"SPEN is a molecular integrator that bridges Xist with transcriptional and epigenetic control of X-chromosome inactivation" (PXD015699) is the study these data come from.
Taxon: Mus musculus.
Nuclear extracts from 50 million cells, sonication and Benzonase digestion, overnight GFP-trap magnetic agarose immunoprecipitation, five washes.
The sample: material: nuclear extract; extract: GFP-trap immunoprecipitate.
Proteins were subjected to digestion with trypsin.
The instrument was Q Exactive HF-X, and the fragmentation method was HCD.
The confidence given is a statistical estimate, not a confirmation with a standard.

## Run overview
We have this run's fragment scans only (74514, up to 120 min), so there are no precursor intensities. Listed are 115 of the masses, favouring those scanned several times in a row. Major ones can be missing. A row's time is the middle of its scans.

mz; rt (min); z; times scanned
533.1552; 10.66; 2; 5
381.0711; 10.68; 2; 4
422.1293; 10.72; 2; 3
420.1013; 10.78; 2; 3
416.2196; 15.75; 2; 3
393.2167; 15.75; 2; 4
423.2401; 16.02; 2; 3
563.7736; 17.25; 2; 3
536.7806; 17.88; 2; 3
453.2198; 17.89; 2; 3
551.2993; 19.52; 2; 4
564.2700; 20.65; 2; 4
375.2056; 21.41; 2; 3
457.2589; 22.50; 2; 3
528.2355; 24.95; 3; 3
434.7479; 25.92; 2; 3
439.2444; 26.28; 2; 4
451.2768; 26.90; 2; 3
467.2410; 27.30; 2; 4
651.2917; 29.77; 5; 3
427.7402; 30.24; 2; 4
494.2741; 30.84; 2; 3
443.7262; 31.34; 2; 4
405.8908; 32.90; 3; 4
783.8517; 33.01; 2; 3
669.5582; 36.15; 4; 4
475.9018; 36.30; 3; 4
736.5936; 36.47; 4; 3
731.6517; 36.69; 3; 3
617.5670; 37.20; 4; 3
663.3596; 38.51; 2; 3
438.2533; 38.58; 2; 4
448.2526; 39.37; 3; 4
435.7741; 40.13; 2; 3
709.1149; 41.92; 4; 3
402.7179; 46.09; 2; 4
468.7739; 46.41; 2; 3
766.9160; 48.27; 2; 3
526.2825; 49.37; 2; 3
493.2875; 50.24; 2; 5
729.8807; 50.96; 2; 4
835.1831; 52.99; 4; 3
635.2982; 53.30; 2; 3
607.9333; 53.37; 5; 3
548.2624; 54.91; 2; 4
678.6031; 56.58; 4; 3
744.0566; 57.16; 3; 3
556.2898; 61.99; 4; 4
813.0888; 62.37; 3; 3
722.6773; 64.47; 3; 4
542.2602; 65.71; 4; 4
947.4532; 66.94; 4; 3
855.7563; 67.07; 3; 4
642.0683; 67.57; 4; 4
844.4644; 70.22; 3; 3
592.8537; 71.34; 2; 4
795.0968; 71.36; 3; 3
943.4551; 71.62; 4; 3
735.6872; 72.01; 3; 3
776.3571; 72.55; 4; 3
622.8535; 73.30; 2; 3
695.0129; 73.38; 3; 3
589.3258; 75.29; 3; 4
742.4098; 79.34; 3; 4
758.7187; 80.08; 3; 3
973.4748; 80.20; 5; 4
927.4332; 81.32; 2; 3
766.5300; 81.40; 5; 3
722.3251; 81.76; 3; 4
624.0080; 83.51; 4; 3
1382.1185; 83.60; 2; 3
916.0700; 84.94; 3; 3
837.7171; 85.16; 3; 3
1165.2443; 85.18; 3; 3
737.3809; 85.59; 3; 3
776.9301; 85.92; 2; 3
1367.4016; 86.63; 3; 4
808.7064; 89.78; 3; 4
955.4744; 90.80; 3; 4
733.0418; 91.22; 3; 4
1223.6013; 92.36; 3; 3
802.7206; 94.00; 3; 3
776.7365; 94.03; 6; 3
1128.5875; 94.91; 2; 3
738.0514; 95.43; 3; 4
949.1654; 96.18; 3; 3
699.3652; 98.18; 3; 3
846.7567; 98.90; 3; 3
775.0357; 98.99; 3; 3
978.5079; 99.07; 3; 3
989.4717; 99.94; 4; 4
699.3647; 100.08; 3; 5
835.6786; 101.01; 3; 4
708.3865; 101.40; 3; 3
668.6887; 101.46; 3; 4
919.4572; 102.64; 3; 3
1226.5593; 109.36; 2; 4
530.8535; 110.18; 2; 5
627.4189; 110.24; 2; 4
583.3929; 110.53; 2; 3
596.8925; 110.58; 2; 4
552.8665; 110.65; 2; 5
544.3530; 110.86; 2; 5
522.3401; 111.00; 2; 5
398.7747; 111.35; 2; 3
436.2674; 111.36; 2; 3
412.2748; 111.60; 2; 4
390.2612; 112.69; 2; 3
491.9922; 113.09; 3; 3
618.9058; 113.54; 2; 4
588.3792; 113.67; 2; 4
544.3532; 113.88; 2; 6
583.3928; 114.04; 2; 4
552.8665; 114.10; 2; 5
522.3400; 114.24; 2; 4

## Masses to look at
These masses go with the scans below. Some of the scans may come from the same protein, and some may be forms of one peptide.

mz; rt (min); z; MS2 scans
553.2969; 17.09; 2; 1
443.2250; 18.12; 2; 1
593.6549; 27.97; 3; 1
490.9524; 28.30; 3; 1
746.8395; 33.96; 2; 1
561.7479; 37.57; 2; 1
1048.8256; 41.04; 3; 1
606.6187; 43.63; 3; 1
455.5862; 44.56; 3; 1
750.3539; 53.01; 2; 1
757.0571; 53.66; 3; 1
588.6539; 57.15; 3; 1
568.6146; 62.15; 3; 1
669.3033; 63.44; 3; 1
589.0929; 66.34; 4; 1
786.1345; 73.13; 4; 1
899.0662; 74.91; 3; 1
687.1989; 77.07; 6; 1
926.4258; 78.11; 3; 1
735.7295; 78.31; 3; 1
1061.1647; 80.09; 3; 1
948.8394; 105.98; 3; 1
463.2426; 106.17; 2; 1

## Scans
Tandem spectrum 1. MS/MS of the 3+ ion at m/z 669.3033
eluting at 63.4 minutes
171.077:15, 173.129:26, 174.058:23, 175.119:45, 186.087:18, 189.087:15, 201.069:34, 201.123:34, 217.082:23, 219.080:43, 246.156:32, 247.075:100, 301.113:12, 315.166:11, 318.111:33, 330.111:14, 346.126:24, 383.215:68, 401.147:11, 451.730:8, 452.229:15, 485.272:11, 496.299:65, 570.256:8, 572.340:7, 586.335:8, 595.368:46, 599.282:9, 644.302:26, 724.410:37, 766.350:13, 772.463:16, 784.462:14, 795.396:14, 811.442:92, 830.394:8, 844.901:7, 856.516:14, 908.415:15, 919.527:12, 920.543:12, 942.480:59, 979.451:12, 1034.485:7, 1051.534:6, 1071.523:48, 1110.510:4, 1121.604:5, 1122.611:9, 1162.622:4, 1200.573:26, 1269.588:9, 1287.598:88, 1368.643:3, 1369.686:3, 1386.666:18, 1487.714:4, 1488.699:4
Match: MDANSTVSEEMSEVIHAR (confident)
Peaks accounted for: 171.077: int. ST-18 | 173.129: int. TV-28 | 175.119: y1 | 186.087: int. AN | 189.087: int. ST | 201.123: int. TV | 217.082: int. SE | 219.080: a2 | 246.156: y2 | 247.075: b2 | 301.113: int. DAN | 318.111: b3 | 346.126: int. SEE | 383.215: y3 | 496.299: y4 | 595.368: y5 | 644.302: y11(2+) | 724.410: y6 | 811.442: y7 | 844.901: y15(2+) | 942.480: y8 | 1071.523: y9 | 1200.573: y10 | 1269.588: y11-18 | 1287.598: y11 | 1386.666: y12 | 1487.714: y13

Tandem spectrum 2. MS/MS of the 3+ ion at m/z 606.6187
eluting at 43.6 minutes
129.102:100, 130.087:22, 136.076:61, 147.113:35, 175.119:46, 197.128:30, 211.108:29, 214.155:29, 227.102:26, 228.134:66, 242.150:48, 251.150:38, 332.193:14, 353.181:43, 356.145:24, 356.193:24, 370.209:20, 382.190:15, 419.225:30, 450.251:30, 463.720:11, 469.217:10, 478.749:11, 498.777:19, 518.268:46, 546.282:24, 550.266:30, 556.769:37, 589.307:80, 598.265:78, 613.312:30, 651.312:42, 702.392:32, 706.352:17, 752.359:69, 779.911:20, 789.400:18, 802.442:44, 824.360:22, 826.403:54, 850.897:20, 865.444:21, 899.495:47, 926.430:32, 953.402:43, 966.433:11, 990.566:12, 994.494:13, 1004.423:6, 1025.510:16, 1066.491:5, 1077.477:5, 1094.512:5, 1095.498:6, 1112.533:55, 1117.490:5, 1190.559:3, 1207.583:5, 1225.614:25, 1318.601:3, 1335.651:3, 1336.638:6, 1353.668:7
Match: HIMSEPEEITTMSGQK (confident)
Peaks accounted for: 129.102: y1-18 | 130.087: y1-17 | 147.113: y1 | 251.150: b2 | 332.193: y3 | 356.145: int. EPE | 382.190: b3 | 419.225: y4 | 469.217: b4 | 550.266: y5 | 598.265: b5 | 651.312: y6 | 752.359: y7 | 824.360: b7 | 865.444: y8 | 953.402: b8 | 994.494: y9 | 1066.491: b9

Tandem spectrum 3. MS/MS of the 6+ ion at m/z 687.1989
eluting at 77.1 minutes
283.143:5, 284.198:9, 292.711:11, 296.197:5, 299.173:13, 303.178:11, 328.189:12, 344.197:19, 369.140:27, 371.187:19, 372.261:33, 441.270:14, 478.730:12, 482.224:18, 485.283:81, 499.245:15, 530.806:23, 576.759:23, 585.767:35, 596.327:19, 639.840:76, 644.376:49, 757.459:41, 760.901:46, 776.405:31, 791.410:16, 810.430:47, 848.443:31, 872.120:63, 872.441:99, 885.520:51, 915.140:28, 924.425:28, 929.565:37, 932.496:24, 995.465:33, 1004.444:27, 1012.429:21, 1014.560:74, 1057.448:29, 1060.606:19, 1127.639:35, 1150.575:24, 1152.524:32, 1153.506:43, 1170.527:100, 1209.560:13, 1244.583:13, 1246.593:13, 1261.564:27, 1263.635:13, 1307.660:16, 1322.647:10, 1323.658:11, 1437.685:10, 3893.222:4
Match: KEIIQDVTLHDLDVANARPQGGQDILSMMGQLMKPKK (tentative)
Peaks accounted for: 283.143: int. PQG | 299.173: int. GQL | 328.189: int. LDV | 372.261: y3 | 530.806: y9(2+) | 596.327: y10(2+) | 639.840: y11(2+) | 760.901: b13(2+) | 810.430: b14(2+) | 872.120: b24(3+) | 929.565: y8 | 1060.606: y9 | 1307.660: b24(2+)

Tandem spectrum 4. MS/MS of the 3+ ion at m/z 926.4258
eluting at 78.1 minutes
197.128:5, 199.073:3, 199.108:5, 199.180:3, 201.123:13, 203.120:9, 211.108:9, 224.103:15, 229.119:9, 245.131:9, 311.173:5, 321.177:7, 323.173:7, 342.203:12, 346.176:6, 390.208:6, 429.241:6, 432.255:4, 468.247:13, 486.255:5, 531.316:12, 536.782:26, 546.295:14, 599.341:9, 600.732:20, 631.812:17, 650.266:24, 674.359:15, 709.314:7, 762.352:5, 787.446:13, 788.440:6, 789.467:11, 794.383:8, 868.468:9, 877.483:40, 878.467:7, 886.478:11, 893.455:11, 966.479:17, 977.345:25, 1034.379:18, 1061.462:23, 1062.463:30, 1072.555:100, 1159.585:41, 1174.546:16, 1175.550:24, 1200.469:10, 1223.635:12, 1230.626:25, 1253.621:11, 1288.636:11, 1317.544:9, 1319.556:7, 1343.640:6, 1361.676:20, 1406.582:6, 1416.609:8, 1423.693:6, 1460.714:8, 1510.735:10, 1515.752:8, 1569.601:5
Match: SM[Oxidation]DHFDDIGPSVVMASPGMIQNGLSR (fairly confident)
Peaks accounted for: 201.123: int. LS | 229.119: int. DI | 245.131: int. MI | 432.255: y4 | 536.782: y10(2+) | 546.295: y5 | 600.732: b11-18(2+) | 650.266: b12-18(2+) | 674.359: y6 | 787.446: y7 | 1034.379: b9 | 1072.555: y10 | 1159.585: y11 | 1200.469: b11-18 | 1230.626: y12 | 1317.544: b12 | 1343.640: y13-18 | 1361.676: y13 | 1416.609: b13

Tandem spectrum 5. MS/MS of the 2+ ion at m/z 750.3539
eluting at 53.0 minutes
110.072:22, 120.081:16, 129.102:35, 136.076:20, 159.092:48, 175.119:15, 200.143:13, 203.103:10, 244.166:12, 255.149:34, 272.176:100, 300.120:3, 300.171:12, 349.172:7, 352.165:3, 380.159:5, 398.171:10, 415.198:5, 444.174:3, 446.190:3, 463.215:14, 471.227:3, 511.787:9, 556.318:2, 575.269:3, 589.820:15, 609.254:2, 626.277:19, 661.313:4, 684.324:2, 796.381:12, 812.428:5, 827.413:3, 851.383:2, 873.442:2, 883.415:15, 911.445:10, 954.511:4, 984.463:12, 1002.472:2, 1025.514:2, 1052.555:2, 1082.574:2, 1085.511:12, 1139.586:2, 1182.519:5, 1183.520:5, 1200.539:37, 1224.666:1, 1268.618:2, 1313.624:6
Match: WIDTTSGIYNSDK (confident)
Peaks accounted for: 129.102: y1-18 | 136.076: immonium Y | 159.092: immonium W | 203.103: int. TT | 272.176: a2 | 300.171: b2 | 349.172: y3 | 415.198: b3 | 446.190: y4-17 | 463.215: y4 | 609.254: y5-17 | 626.277: y5 | 796.381: y7 | 883.415: y8 | 984.463: y9 | 1085.511: y10 | 1182.519: y11-18 | 1183.520: y11-17 | 1200.539: y11 | 1313.624: y12

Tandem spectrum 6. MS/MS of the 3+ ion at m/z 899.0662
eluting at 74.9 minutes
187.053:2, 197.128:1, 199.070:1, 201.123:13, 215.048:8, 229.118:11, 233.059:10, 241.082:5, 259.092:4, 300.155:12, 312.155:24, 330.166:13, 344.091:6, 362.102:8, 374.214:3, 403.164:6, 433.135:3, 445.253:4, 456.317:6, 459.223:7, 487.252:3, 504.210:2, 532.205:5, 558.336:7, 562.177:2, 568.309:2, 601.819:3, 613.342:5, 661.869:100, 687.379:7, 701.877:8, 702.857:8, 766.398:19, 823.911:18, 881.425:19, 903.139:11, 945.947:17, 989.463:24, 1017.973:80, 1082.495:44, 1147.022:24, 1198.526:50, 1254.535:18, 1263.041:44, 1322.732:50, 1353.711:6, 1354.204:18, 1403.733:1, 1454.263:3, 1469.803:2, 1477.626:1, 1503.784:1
Match: AVECEEGSEDDESLREMVELAAQR (confident)
Peaks accounted for: 201.123: int. SL | 215.048: int. EC-18 | 233.059: int. EC | 241.082: int. EE-18 | 259.092: int. EE | 300.155: b3 | 344.091: int. ECE-18 | 362.102: int. ECE | 374.214: y3 | 403.164: b4 | 445.253: y4 | 504.210: a5 | 532.205: b5 | 558.336: y5 | 601.819: y10(2+) | 687.379: y6 | 701.877: y12(2+) | 766.398: y13(2+) | 823.911: y14(2+) | 881.425: y15(2+) | 945.947: y16(2+) | 989.463: y17(2+) | 1017.973: y18(2+) | 1082.495: y19(2+) | 1147.022: y20(2+) | 1198.526: y21(2+) | 1254.535: y22-17(2+) | 1263.041: y22(2+)
Further peaks fit a co-eluting peptide: DITFPPGSVEATQPVLK/2 at m/z 899.98, with 229.118: b2 | 330.166: b3 | 456.317: y4 | 1322.732: y13 | 1469.803: y14

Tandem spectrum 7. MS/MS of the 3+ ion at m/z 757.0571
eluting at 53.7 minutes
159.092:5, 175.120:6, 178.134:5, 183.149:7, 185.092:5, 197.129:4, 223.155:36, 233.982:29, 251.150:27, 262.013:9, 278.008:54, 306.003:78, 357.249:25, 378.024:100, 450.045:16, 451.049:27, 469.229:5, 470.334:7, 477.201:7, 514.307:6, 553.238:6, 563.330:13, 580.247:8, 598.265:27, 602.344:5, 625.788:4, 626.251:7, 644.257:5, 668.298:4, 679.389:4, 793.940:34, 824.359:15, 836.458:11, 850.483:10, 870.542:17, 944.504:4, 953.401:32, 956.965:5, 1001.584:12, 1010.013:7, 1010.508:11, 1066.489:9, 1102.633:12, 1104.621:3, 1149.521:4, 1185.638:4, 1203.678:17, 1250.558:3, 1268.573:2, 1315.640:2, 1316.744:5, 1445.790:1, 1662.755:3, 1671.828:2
Against scan 2, the neutral mass is about 451.32 Da heavier. Recurring here: that scan's b2, b4, b5, b7, b8 and b9. Moved by the same mass: that scan's y4 to 870.542 (y8 here), y5 to 1001.584 (y9 here), y6 to 1102.633 (y10 here), y7 to 1203.678 (y11 here), y8 to 1316.744 (y12 here).
Match: HIMSEPEEITTMSGQKLPLK (confident)
Peaks accounted for: 223.155: a2 | 251.150: b2 | 357.249: y3 | 469.229: b4 | 470.334: y4 | 477.201: b8(2+) | 580.247: b5-18 | 598.265: b5 | 602.344: y11(2+) | 625.788: b11-18(2+) | 824.359: b7 | 836.458: y15(2+) | 870.542: y8 | 944.504: y17(2+) | 953.401: b8 | 956.965: b17(2+) | 1001.584: y9 | 1010.013: y18(2+) | 1010.508: y18(2+) M+1 | 1066.489: b9 | 1102.633: y10 | 1149.521: b10-18 | 1203.678: y11 | 1250.558: b11-18 | 1268.573: b11 | 1316.744: y12 | 1445.790: y13

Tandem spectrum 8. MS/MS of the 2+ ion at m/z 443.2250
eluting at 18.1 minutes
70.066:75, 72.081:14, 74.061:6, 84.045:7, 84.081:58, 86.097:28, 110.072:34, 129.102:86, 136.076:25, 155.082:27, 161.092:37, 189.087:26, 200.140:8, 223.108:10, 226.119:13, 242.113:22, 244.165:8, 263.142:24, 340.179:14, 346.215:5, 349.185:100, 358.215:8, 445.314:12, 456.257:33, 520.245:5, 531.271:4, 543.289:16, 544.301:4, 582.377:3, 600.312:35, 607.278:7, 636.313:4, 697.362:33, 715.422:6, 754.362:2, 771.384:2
Match: TSPGSPSPR (confident)
Peaks accounted for: 70.066: immonium P | 74.061: a1 | 155.082: int. PG | 161.092: a2 | 189.087: b2 | 242.113: int. SPG | 263.142: y5-18(2+) | 340.179: y7-18(2+) | 349.185: y7(2+) | 456.257: y4 | 543.289: y5 | 600.312: y6 | 697.362: y7

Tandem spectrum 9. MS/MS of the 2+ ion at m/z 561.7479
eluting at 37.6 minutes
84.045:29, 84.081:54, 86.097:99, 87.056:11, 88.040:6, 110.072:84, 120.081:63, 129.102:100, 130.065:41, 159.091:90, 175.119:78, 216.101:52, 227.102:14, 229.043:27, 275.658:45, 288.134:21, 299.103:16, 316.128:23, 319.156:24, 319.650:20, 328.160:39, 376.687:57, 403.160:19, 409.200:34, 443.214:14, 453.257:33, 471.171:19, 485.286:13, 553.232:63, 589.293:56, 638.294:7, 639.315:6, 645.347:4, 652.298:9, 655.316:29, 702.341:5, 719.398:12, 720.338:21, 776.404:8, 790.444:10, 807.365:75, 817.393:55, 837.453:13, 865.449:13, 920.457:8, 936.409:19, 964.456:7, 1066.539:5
Match: WESMPTTDR (confident)
Peaks accounted for: 84.045: immonium E-18 | 88.040: immonium D | 159.091: immonium W | 175.119: y1 | 288.134: a2 | 316.128: b2 | 403.160: b3 | 553.232: precursor-17(2+) | 589.293: y5 | 720.338: y6 | 807.365: y7 | 936.409: y8

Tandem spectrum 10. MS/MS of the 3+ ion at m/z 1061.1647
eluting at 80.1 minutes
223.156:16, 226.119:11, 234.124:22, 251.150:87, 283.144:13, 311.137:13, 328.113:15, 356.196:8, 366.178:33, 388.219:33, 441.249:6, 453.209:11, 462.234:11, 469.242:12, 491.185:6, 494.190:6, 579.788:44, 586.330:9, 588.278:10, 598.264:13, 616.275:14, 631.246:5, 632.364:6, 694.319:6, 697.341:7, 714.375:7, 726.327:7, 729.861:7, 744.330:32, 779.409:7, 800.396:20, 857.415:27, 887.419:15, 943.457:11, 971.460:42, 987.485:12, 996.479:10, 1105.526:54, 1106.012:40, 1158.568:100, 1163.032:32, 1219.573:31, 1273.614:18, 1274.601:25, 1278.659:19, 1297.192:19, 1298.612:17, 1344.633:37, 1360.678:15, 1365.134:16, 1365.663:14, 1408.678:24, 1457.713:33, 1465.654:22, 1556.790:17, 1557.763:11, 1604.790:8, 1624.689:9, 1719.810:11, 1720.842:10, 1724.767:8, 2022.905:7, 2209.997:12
Match: LHDSYQLNPDDYYVLADPWRQEWEK with an M+1 precursor (confident)
Peaks accounted for: 223.156: a2 | 251.150: b2 | 328.113: int. PDD | 356.196: int. QLN | 366.178: b3 | 453.209: b4 | 462.234: y3 | 494.190: int. DSYQ | 579.788: y8(2+) | 588.278: a5 | 598.264: b5-18 | 616.275: b5 | 697.341: int. PWRQE | 726.327: b6-18 | 744.330: b6 | 857.415: b7 | 943.457: a8 | 971.460: b8 | 1158.568: y8 | 1274.601: y20-17(2+) | 1344.633: y10 | 1457.713: y11 | 1465.654: y23(2+) | 1556.790: y12 | 1624.689: b13 | 2022.905: b17 | 2209.997: y17

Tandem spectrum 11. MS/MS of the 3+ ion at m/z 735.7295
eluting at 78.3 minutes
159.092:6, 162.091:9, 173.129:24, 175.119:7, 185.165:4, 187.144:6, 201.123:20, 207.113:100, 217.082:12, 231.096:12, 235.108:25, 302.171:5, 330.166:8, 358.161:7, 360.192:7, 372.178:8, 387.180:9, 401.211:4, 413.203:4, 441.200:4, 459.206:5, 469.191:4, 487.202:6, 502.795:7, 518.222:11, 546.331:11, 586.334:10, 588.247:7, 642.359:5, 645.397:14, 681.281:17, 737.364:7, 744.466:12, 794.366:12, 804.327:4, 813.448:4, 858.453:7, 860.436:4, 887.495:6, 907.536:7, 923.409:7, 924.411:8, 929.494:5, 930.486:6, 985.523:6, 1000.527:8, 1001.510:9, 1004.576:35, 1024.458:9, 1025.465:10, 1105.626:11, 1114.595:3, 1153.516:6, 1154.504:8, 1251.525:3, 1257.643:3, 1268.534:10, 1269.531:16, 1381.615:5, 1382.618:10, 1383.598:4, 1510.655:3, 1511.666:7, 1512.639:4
Match: SLTETLQNNVTPYVVSLQAK (fairly confident)
Peaks accounted for: 173.129: a2 | 201.123: b2 | 302.171: b3 | 360.192: int. PYV | 413.203: b4-18 | 502.795: y9(2+) | 546.331: y5 | 645.397: y6 | 744.466: y7 | 907.536: y8 | 1004.576: y9 | 1105.626: y10
Further peaks fit a co-eluting peptide: SFTDLEELDETELYMCHK/3 at m/z 734.99, with 235.108: b2 | 387.180: y3 | 518.222: y4 | 1024.458: y8 | 1268.534: y10 | 1381.615: y11 | 1510.655: y12

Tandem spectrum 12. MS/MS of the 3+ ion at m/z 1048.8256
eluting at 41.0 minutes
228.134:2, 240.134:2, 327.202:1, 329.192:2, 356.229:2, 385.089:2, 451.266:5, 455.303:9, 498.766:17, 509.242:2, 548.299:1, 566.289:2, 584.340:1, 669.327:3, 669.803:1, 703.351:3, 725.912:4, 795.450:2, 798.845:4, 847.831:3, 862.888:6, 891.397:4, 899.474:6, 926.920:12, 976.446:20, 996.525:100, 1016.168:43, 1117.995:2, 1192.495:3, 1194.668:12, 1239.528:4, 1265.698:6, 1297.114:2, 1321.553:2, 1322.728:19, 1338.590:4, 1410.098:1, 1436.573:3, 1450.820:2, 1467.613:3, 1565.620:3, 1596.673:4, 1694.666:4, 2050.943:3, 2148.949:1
Match: AVKRPNEDS[Phospho]DEDEEKGAVVPPVHDIYR (fairly confident)
Peaks accounted for: 228.134: int. GAV | 327.202: int. GAVV | 356.229: int. KGAV | 451.266: y3 | 455.303: b4 | 498.766: y8(2+) | 548.299: y9(2+) | 566.289: y4 | 669.803: b12-98(2+) | 703.351: y5 | 725.912: y13(2+) | 795.450: b7 | 798.845: b14-98(2+) | 847.831: b14(2+) | 862.888: b15-98(2+) | 891.397: b16-98(2+) | 899.474: y7 | 926.920: b17-98(2+) | 976.446: b18-98(2+) | 996.525: y8 | 1016.168: precursor-98(3+) | 1117.995: y19(2+) | 1192.495: b10 | 1194.668: y10 | 1265.698: y11 | 1321.553: b11 | 1322.728: y12 | 1338.590: b12-98 | 1436.573: b12 | 1450.820: y13 | 1467.613: b13-98 | 1565.620: b13 | 1596.673: b14-98 | 1694.666: b14 | 2050.943: b19-98 | 2148.949: b19

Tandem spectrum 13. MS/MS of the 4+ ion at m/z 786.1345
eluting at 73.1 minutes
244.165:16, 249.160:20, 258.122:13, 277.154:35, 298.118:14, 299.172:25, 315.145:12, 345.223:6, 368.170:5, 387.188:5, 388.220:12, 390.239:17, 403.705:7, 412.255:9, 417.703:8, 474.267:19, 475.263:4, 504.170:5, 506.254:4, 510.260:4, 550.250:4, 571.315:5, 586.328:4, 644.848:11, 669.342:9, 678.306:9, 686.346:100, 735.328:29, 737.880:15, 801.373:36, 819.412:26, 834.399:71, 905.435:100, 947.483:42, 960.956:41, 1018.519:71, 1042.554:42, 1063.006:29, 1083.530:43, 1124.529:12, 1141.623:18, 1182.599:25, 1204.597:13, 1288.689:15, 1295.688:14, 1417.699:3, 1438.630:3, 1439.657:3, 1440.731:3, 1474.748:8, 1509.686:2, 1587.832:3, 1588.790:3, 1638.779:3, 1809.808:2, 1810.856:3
Match: KEEYQGVIAWQGDYGEFVIKDPDEVAR (confident)
Peaks accounted for: 258.122: int. AW | 315.145: int. WQ | 345.223: y3 | 368.170: b6(2+) | 387.188: b3 | 417.703: b7(2+) | 474.267: y4 | 550.250: b4 | 571.315: y10(2+) | 644.848: y11(2+) | 678.306: b5 | 686.346: y6 | 735.328: b6 | 737.880: y13(2+) | 801.373: y7 | 819.412: y14(2+) | 834.399: b7 | 905.435: y16(2+) | 947.483: b8 | 960.956: y17-17(2+) | 1018.519: b9 | 1042.554: y9 | 1141.623: y10 | 1204.597: b10 | 1288.689: y11 | 1474.748: y13

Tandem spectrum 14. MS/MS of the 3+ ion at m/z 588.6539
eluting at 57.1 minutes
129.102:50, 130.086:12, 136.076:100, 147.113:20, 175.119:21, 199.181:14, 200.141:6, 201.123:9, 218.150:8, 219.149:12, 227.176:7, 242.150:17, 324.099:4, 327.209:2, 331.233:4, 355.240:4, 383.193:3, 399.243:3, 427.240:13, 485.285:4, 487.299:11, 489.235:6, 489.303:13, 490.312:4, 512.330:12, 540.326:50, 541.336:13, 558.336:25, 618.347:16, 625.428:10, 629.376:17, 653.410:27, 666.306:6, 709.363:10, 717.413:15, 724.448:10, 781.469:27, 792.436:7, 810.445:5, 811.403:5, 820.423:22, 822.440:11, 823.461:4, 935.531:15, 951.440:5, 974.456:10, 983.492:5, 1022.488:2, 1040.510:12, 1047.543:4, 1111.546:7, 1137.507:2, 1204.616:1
Match: RNGVIIAGYCVEGTLAK (confident)
Peaks accounted for: 129.102: y1-18 | 130.086: y1-17 | 136.076: immonium Y | 147.113: y1 | 199.181: int. II-28 | 200.141: y2-18 | 201.123: y2-17 | 218.150: y2 | 227.176: int. II | 242.150: int. IAG | 324.099: int. GYC | 327.209: b6(2+) | 331.233: y3 | 427.240: b4 | 489.303: y5 | 512.330: a5 | 540.326: b5 | 618.347: y6 | 653.410: b6 | 717.413: y7 | 724.448: b7 | 781.469: b8 | 820.423: y8 | 983.492: y9 | 1022.488: y10-18 | 1040.510: y10 | 1047.543: b10 | 1111.546: y11
Further peaks fit a co-eluting peptide: KNPDLGFSDYAAAQLR/3 at m/z 589.30, with 175.119: y1 | 487.299: y4 | 558.336: y5 | 629.376: y6 | 792.436: y7 | 974.456: b9

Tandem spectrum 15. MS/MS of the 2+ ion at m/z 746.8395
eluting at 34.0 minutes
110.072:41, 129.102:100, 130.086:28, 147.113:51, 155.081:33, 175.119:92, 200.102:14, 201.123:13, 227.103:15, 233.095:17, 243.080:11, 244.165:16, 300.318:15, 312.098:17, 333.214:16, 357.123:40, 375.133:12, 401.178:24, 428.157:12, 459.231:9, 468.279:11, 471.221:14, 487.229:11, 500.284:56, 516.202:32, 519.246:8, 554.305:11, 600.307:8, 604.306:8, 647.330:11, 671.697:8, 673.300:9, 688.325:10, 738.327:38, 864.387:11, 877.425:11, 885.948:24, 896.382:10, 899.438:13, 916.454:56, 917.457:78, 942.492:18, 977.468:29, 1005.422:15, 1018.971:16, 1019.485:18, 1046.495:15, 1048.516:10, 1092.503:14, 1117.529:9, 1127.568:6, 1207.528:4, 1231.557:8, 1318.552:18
Match: REDDTSGMLPTDR (fairly confident)
Peaks accounted for: 175.119: y1 | 401.178: b3 | 471.221: y4-17 | 516.202: b4 | 738.327: precursor-17(2+) | 977.468: y9 | 1005.422: b9 | 1092.503: y10 | 1207.528: y11 | 1318.552: b12

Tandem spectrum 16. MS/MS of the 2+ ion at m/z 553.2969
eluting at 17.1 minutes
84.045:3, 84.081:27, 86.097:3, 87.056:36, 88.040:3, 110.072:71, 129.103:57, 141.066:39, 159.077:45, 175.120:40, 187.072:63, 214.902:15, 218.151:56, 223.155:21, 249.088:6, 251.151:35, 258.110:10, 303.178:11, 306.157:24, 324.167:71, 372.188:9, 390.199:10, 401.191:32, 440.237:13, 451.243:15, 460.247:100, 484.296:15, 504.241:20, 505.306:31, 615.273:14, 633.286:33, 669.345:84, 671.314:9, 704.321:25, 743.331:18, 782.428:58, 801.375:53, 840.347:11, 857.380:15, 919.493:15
Match: SVHLTQHQR (confident)
Peaks accounted for: 84.045: immonium Q-17 | 86.097: immonium L/I | 110.072: immonium H | 175.120: y1 | 223.155: int. HL-28 | 251.151: int. HL | 303.178: y2 | 306.157: b3-18 | 324.167: b3 | 440.237: y3 | 451.243: y7-18(2+) | 460.247: y7(2+) | 669.345: y5 | 782.428: y6 | 919.493: y7

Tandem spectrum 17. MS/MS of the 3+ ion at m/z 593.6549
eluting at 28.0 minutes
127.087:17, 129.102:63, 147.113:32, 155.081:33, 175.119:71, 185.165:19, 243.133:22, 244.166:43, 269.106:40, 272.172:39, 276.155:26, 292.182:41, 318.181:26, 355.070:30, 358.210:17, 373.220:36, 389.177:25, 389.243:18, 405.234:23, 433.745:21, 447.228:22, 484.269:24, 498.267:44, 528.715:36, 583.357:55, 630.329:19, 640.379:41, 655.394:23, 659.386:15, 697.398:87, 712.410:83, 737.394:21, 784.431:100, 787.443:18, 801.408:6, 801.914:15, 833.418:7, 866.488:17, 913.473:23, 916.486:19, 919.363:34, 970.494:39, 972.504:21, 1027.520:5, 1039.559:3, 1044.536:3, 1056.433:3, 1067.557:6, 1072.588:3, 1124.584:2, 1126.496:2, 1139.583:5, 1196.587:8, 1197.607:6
Match: KVRGDVGPGESGGPLTPR (confident)
Peaks accounted for: 127.087: int. GP-28 | 155.081: int. GP | 175.119: y1 | 272.172: y2 | 292.182: y5(2+) | 373.220: y3 | 405.234: b8(2+) | 433.745: b9(2+) | 498.267: b10(2+) | 583.357: y5 | 640.379: y6 | 655.394: b6 | 697.398: y7 | 712.410: b7 | 784.431: y8 | 866.488: b9 | 913.473: y9 | 970.494: y10 | 1067.557: y11 | 1139.583: b12

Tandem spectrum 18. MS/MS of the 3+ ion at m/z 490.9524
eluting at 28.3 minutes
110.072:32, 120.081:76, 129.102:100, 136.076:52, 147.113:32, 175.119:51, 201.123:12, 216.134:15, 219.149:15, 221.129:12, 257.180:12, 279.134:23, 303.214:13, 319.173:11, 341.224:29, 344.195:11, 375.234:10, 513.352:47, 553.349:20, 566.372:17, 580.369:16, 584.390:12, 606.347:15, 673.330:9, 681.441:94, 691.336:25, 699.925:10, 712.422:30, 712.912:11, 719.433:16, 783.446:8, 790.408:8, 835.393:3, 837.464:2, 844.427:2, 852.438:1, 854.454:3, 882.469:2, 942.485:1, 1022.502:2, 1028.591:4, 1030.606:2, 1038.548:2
Match: SKQPSYVPAPLRK (confident)
Peaks accounted for: 129.102: y1-18 | 136.076: immonium Y | 147.113: y1 | 216.134: b2 | 221.129: b4(2+) | 257.180: y4(2+) | 303.214: y2 | 341.224: y6(2+) | 344.195: b3 | 513.352: y4 | 584.390: y5 | 673.330: b6-18 | 681.441: y6 | 691.336: b6 | 790.408: b7 | 1030.606: y9

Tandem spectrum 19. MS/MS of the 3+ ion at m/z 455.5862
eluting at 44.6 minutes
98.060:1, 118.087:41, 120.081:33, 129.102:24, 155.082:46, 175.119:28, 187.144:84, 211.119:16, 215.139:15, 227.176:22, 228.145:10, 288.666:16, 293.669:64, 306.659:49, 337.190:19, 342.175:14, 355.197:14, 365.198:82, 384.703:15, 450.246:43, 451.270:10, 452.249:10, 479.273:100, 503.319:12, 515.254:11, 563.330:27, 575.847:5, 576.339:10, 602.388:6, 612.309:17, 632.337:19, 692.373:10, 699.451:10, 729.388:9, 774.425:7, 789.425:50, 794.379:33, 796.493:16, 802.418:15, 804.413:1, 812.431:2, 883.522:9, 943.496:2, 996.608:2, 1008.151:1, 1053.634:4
Match: ARPPGPPELGAFR (confident)
Peaks accounted for: 120.081: immonium F | 175.119: y1 | 211.119: b2-17 | 228.145: b2 | 288.666: b6(2+) | 337.190: b7(2+) | 450.246: y4 | 479.273: b5 | 563.330: y5 | 692.373: y6 | 774.425: a8 | 789.425: y7 | 802.418: b8 | 943.496: y9

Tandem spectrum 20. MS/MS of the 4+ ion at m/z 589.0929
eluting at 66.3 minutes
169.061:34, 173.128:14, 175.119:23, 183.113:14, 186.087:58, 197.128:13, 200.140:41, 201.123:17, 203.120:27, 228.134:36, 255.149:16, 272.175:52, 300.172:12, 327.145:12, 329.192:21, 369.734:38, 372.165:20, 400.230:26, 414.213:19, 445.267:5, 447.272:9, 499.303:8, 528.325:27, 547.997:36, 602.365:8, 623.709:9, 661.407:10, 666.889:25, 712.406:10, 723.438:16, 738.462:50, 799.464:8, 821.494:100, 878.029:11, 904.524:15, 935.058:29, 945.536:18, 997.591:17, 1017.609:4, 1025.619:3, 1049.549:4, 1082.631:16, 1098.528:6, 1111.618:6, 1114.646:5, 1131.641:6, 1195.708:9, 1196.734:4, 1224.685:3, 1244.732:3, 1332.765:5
Match: GQWINLPVLHLTKDPLKAPGR (confident)
Peaks accounted for: 169.061: b2-17 | 175.119: y1 | 186.087: b2 | 197.128: int. PV | 200.140: int. KA | 228.134: int. IN | 272.175: int. WI-28 | 300.172: int. WI | 329.192: y3 | 369.734: y7(2+) | 372.165: b3 | 400.230: y4 | 414.213: int. WIN | 447.272: int. PVLH | 528.325: y5 | 547.997: y15(3+) | 623.709: y17(3+) | 661.407: y18(3+) | 666.889: y12(2+) | 723.438: y13(2+) | 738.462: y7 | 821.494: y15(2+) | 878.029: y16(2+) | 935.058: y17(2+) | 1082.631: y10 | 1195.708: y11 | 1332.765: y12

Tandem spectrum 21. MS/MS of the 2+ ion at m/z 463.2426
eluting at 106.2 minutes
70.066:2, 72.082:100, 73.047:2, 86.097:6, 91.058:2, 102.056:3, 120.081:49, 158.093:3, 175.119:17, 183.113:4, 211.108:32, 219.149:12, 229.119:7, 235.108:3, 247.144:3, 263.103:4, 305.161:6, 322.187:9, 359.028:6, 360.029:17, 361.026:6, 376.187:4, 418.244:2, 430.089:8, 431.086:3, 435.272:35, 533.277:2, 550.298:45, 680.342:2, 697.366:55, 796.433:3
Match: [Acetyl]-SVFDLFR (confident)
Peaks accounted for: 72.082: immonium V | 86.097: immonium L/I | 102.056: a1 | 120.081: immonium F | 158.093: y1-17 | 175.119: y1 | 211.108: b2-18 | 219.149: int. VF-28 | 229.119: b2 | 235.108: int. FD-28 | 247.144: int. VF | 263.103: int. FD | 305.161: y2-17 | 322.187: y2 | 376.187: b3 | 418.244: y3-17 | 435.272: y3 | 533.277: y4-17 | 550.298: y4 | 680.342: y5-17 | 697.366: y5 | 796.433: y6

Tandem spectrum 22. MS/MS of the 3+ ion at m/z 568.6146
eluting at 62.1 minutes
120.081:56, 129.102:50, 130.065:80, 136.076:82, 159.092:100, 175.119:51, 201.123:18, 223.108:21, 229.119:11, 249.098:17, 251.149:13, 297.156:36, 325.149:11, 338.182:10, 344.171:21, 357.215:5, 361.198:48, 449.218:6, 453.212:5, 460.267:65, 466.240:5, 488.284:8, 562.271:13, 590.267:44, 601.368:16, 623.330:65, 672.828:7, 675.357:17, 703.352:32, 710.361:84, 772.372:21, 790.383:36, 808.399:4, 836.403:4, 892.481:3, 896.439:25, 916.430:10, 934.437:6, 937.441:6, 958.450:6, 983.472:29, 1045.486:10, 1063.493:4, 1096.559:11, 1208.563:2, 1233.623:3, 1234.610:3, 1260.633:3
Match: EGGVQHISWSYVWR (confident)
Peaks accounted for: 136.076: immonium Y | 159.092: immonium W | 175.119: y1 | 201.123: int. IS | 251.149: int. HI | 325.149: b4-18 | 338.182: int. HIS | 344.171: y2-17 | 361.198: y2 | 449.218: int. YVW | 453.212: b5-18 | 460.267: y3 | 466.240: int. QHIS | 590.267: b6-18 | 623.330: y4 | 672.828: y10-17(2+) | 703.352: b7-18 | 710.361: y5 | 790.383: b8-18 | 808.399: b8 | 896.439: y6 | 983.472: y7 | 1063.493: b10-18 | 1096.559: y8 | 1233.623: y9

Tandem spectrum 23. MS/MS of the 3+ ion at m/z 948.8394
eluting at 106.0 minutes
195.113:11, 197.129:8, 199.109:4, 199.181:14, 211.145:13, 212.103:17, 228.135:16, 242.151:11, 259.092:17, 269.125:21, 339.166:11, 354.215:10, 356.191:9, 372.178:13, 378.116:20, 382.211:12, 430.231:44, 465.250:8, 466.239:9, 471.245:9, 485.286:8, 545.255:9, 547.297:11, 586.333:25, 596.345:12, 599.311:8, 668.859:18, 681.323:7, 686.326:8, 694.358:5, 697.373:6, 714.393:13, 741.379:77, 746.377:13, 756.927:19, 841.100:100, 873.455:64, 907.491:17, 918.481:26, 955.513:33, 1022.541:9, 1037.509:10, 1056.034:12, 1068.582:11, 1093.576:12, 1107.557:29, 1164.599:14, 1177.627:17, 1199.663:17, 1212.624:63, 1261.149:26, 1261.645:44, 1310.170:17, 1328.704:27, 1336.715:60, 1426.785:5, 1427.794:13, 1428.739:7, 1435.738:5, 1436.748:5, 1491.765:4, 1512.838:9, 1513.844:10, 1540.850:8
Match: LLPPPICFQGPFVQVDELMEIFRR (fairly confident)
Peaks accounted for: 199.181: a2 | 547.297: y8(2+) | 841.100: y21(3+) | 873.455: y22(3+) | 918.481: y15(2+) | 1056.034: y17(2+) | 1093.576: y8 | 1107.557: y18(2+) | 1212.624: y20(2+) | 1261.149: y21(2+) | 1261.645: y21(2+) M+1 | 1435.738: y11 | 1436.748: y11 M+1

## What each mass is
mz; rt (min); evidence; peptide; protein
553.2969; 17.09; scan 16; SVHLTQHQR; Znf655 (or a close relative)
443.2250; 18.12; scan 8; TSPGSPSPR; Lmo7
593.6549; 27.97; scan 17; KVRGDVGPGESGGPLTPR; Erf
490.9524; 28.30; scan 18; SKQPSYVPAPLRK; Lmo7
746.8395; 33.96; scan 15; REDDTSGMLPTDR; Lmo7
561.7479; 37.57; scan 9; WESMPTTDR; Znf655
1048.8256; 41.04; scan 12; AVKRPNEDS[Phospho]DEDEEKGAVVPPVHDIYR; Cstf3
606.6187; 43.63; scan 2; HIMSEPEEITTMSGQK; Cpsf3
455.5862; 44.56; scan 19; ARPPGPPELGAFR; Erf
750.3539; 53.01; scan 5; WIDTTSGIYNSDK; Lmo7
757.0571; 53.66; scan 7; HIMSEPEEITTMSGQKLPLK; Cpsf3
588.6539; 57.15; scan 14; RNGVIIAGYCVEGTLAK; Cpsf3
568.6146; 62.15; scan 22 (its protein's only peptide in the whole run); EGGVQHISWSYVWR; Snrnp25 (rests on one peptide)
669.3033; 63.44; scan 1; MDANSTVSEEMSEVIHAR; Orc3
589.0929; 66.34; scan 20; GQWINLPVLHLTKDPLKAPGR; Aaas
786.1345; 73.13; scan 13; KEEYQGVIAWQGDYGEFVIKDPDEVAR; Erf
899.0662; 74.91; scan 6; AVECEEGSEDDESLREMVELAAQR; Cpsf3
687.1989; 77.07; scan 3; KEIIQDVTLHDLDVANARPQGGQDILSMMGQLMKPKK (uncertain); Ruvbl1, if the peptide is right
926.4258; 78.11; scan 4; SM[Oxidation]DHFDDIGPSVVMASPGMIQNGLSR; Cpsf3
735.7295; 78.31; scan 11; SLTETLQNNVTPYVVSLQAK; Orc3
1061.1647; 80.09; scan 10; LHDSYQLNPDDYYVLADPWRQEWEK with an M+1 precursor; Jade1
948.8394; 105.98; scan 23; LLPPPICFQGPFVQVDELMEIFRR; Cstf3
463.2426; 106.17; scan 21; [Acetyl]-SVFDLFR; Hax1

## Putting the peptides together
- Scans 1 and 11: 2 peptides of Origin recognition complex subunit 3 (Orc3, Q9JK30). These scans cover residues 127-146 and 666-683 of its 715 residues.
- Scans 2, 4, 6, 7 and 14: 5 peptides of Cleavage and polyadenylation specificity factor subunit 3 (Cpsf3, Q9QXK7). These scans cover residues 313-338, 349-385 and 652-675 of its 684 residues.
- Scans 5, 8, 15 and 18: 4 peptides of LIM domain only 7 (Lmo7, E9PYF4). These scans cover residues 266-278, 1128-1140, 1429-1441 and 1598-1606 of its 1699 residues.
- Scans 9 and 16: 2 peptides of Zinc finger protein 655 (Znf655, Q9CZP3). These scans cover residues 233-241 and 346-354 of its 541 residues. 1 of the peptides could also come from a close relative.
- Scans 12 and 23: 2 peptides of Cleavage stimulation factor subunit 3 (Cstf3, Q99LI7). These scans cover residues 622-645 and 683-709 of its 717 residues.
- Scans 13, 17 and 19: 3 peptides of ETS domain-containing transcription factor ERF (Erf, P70459). These scans cover residues 39-65, 206-218 and 514-531 of its 551 residues.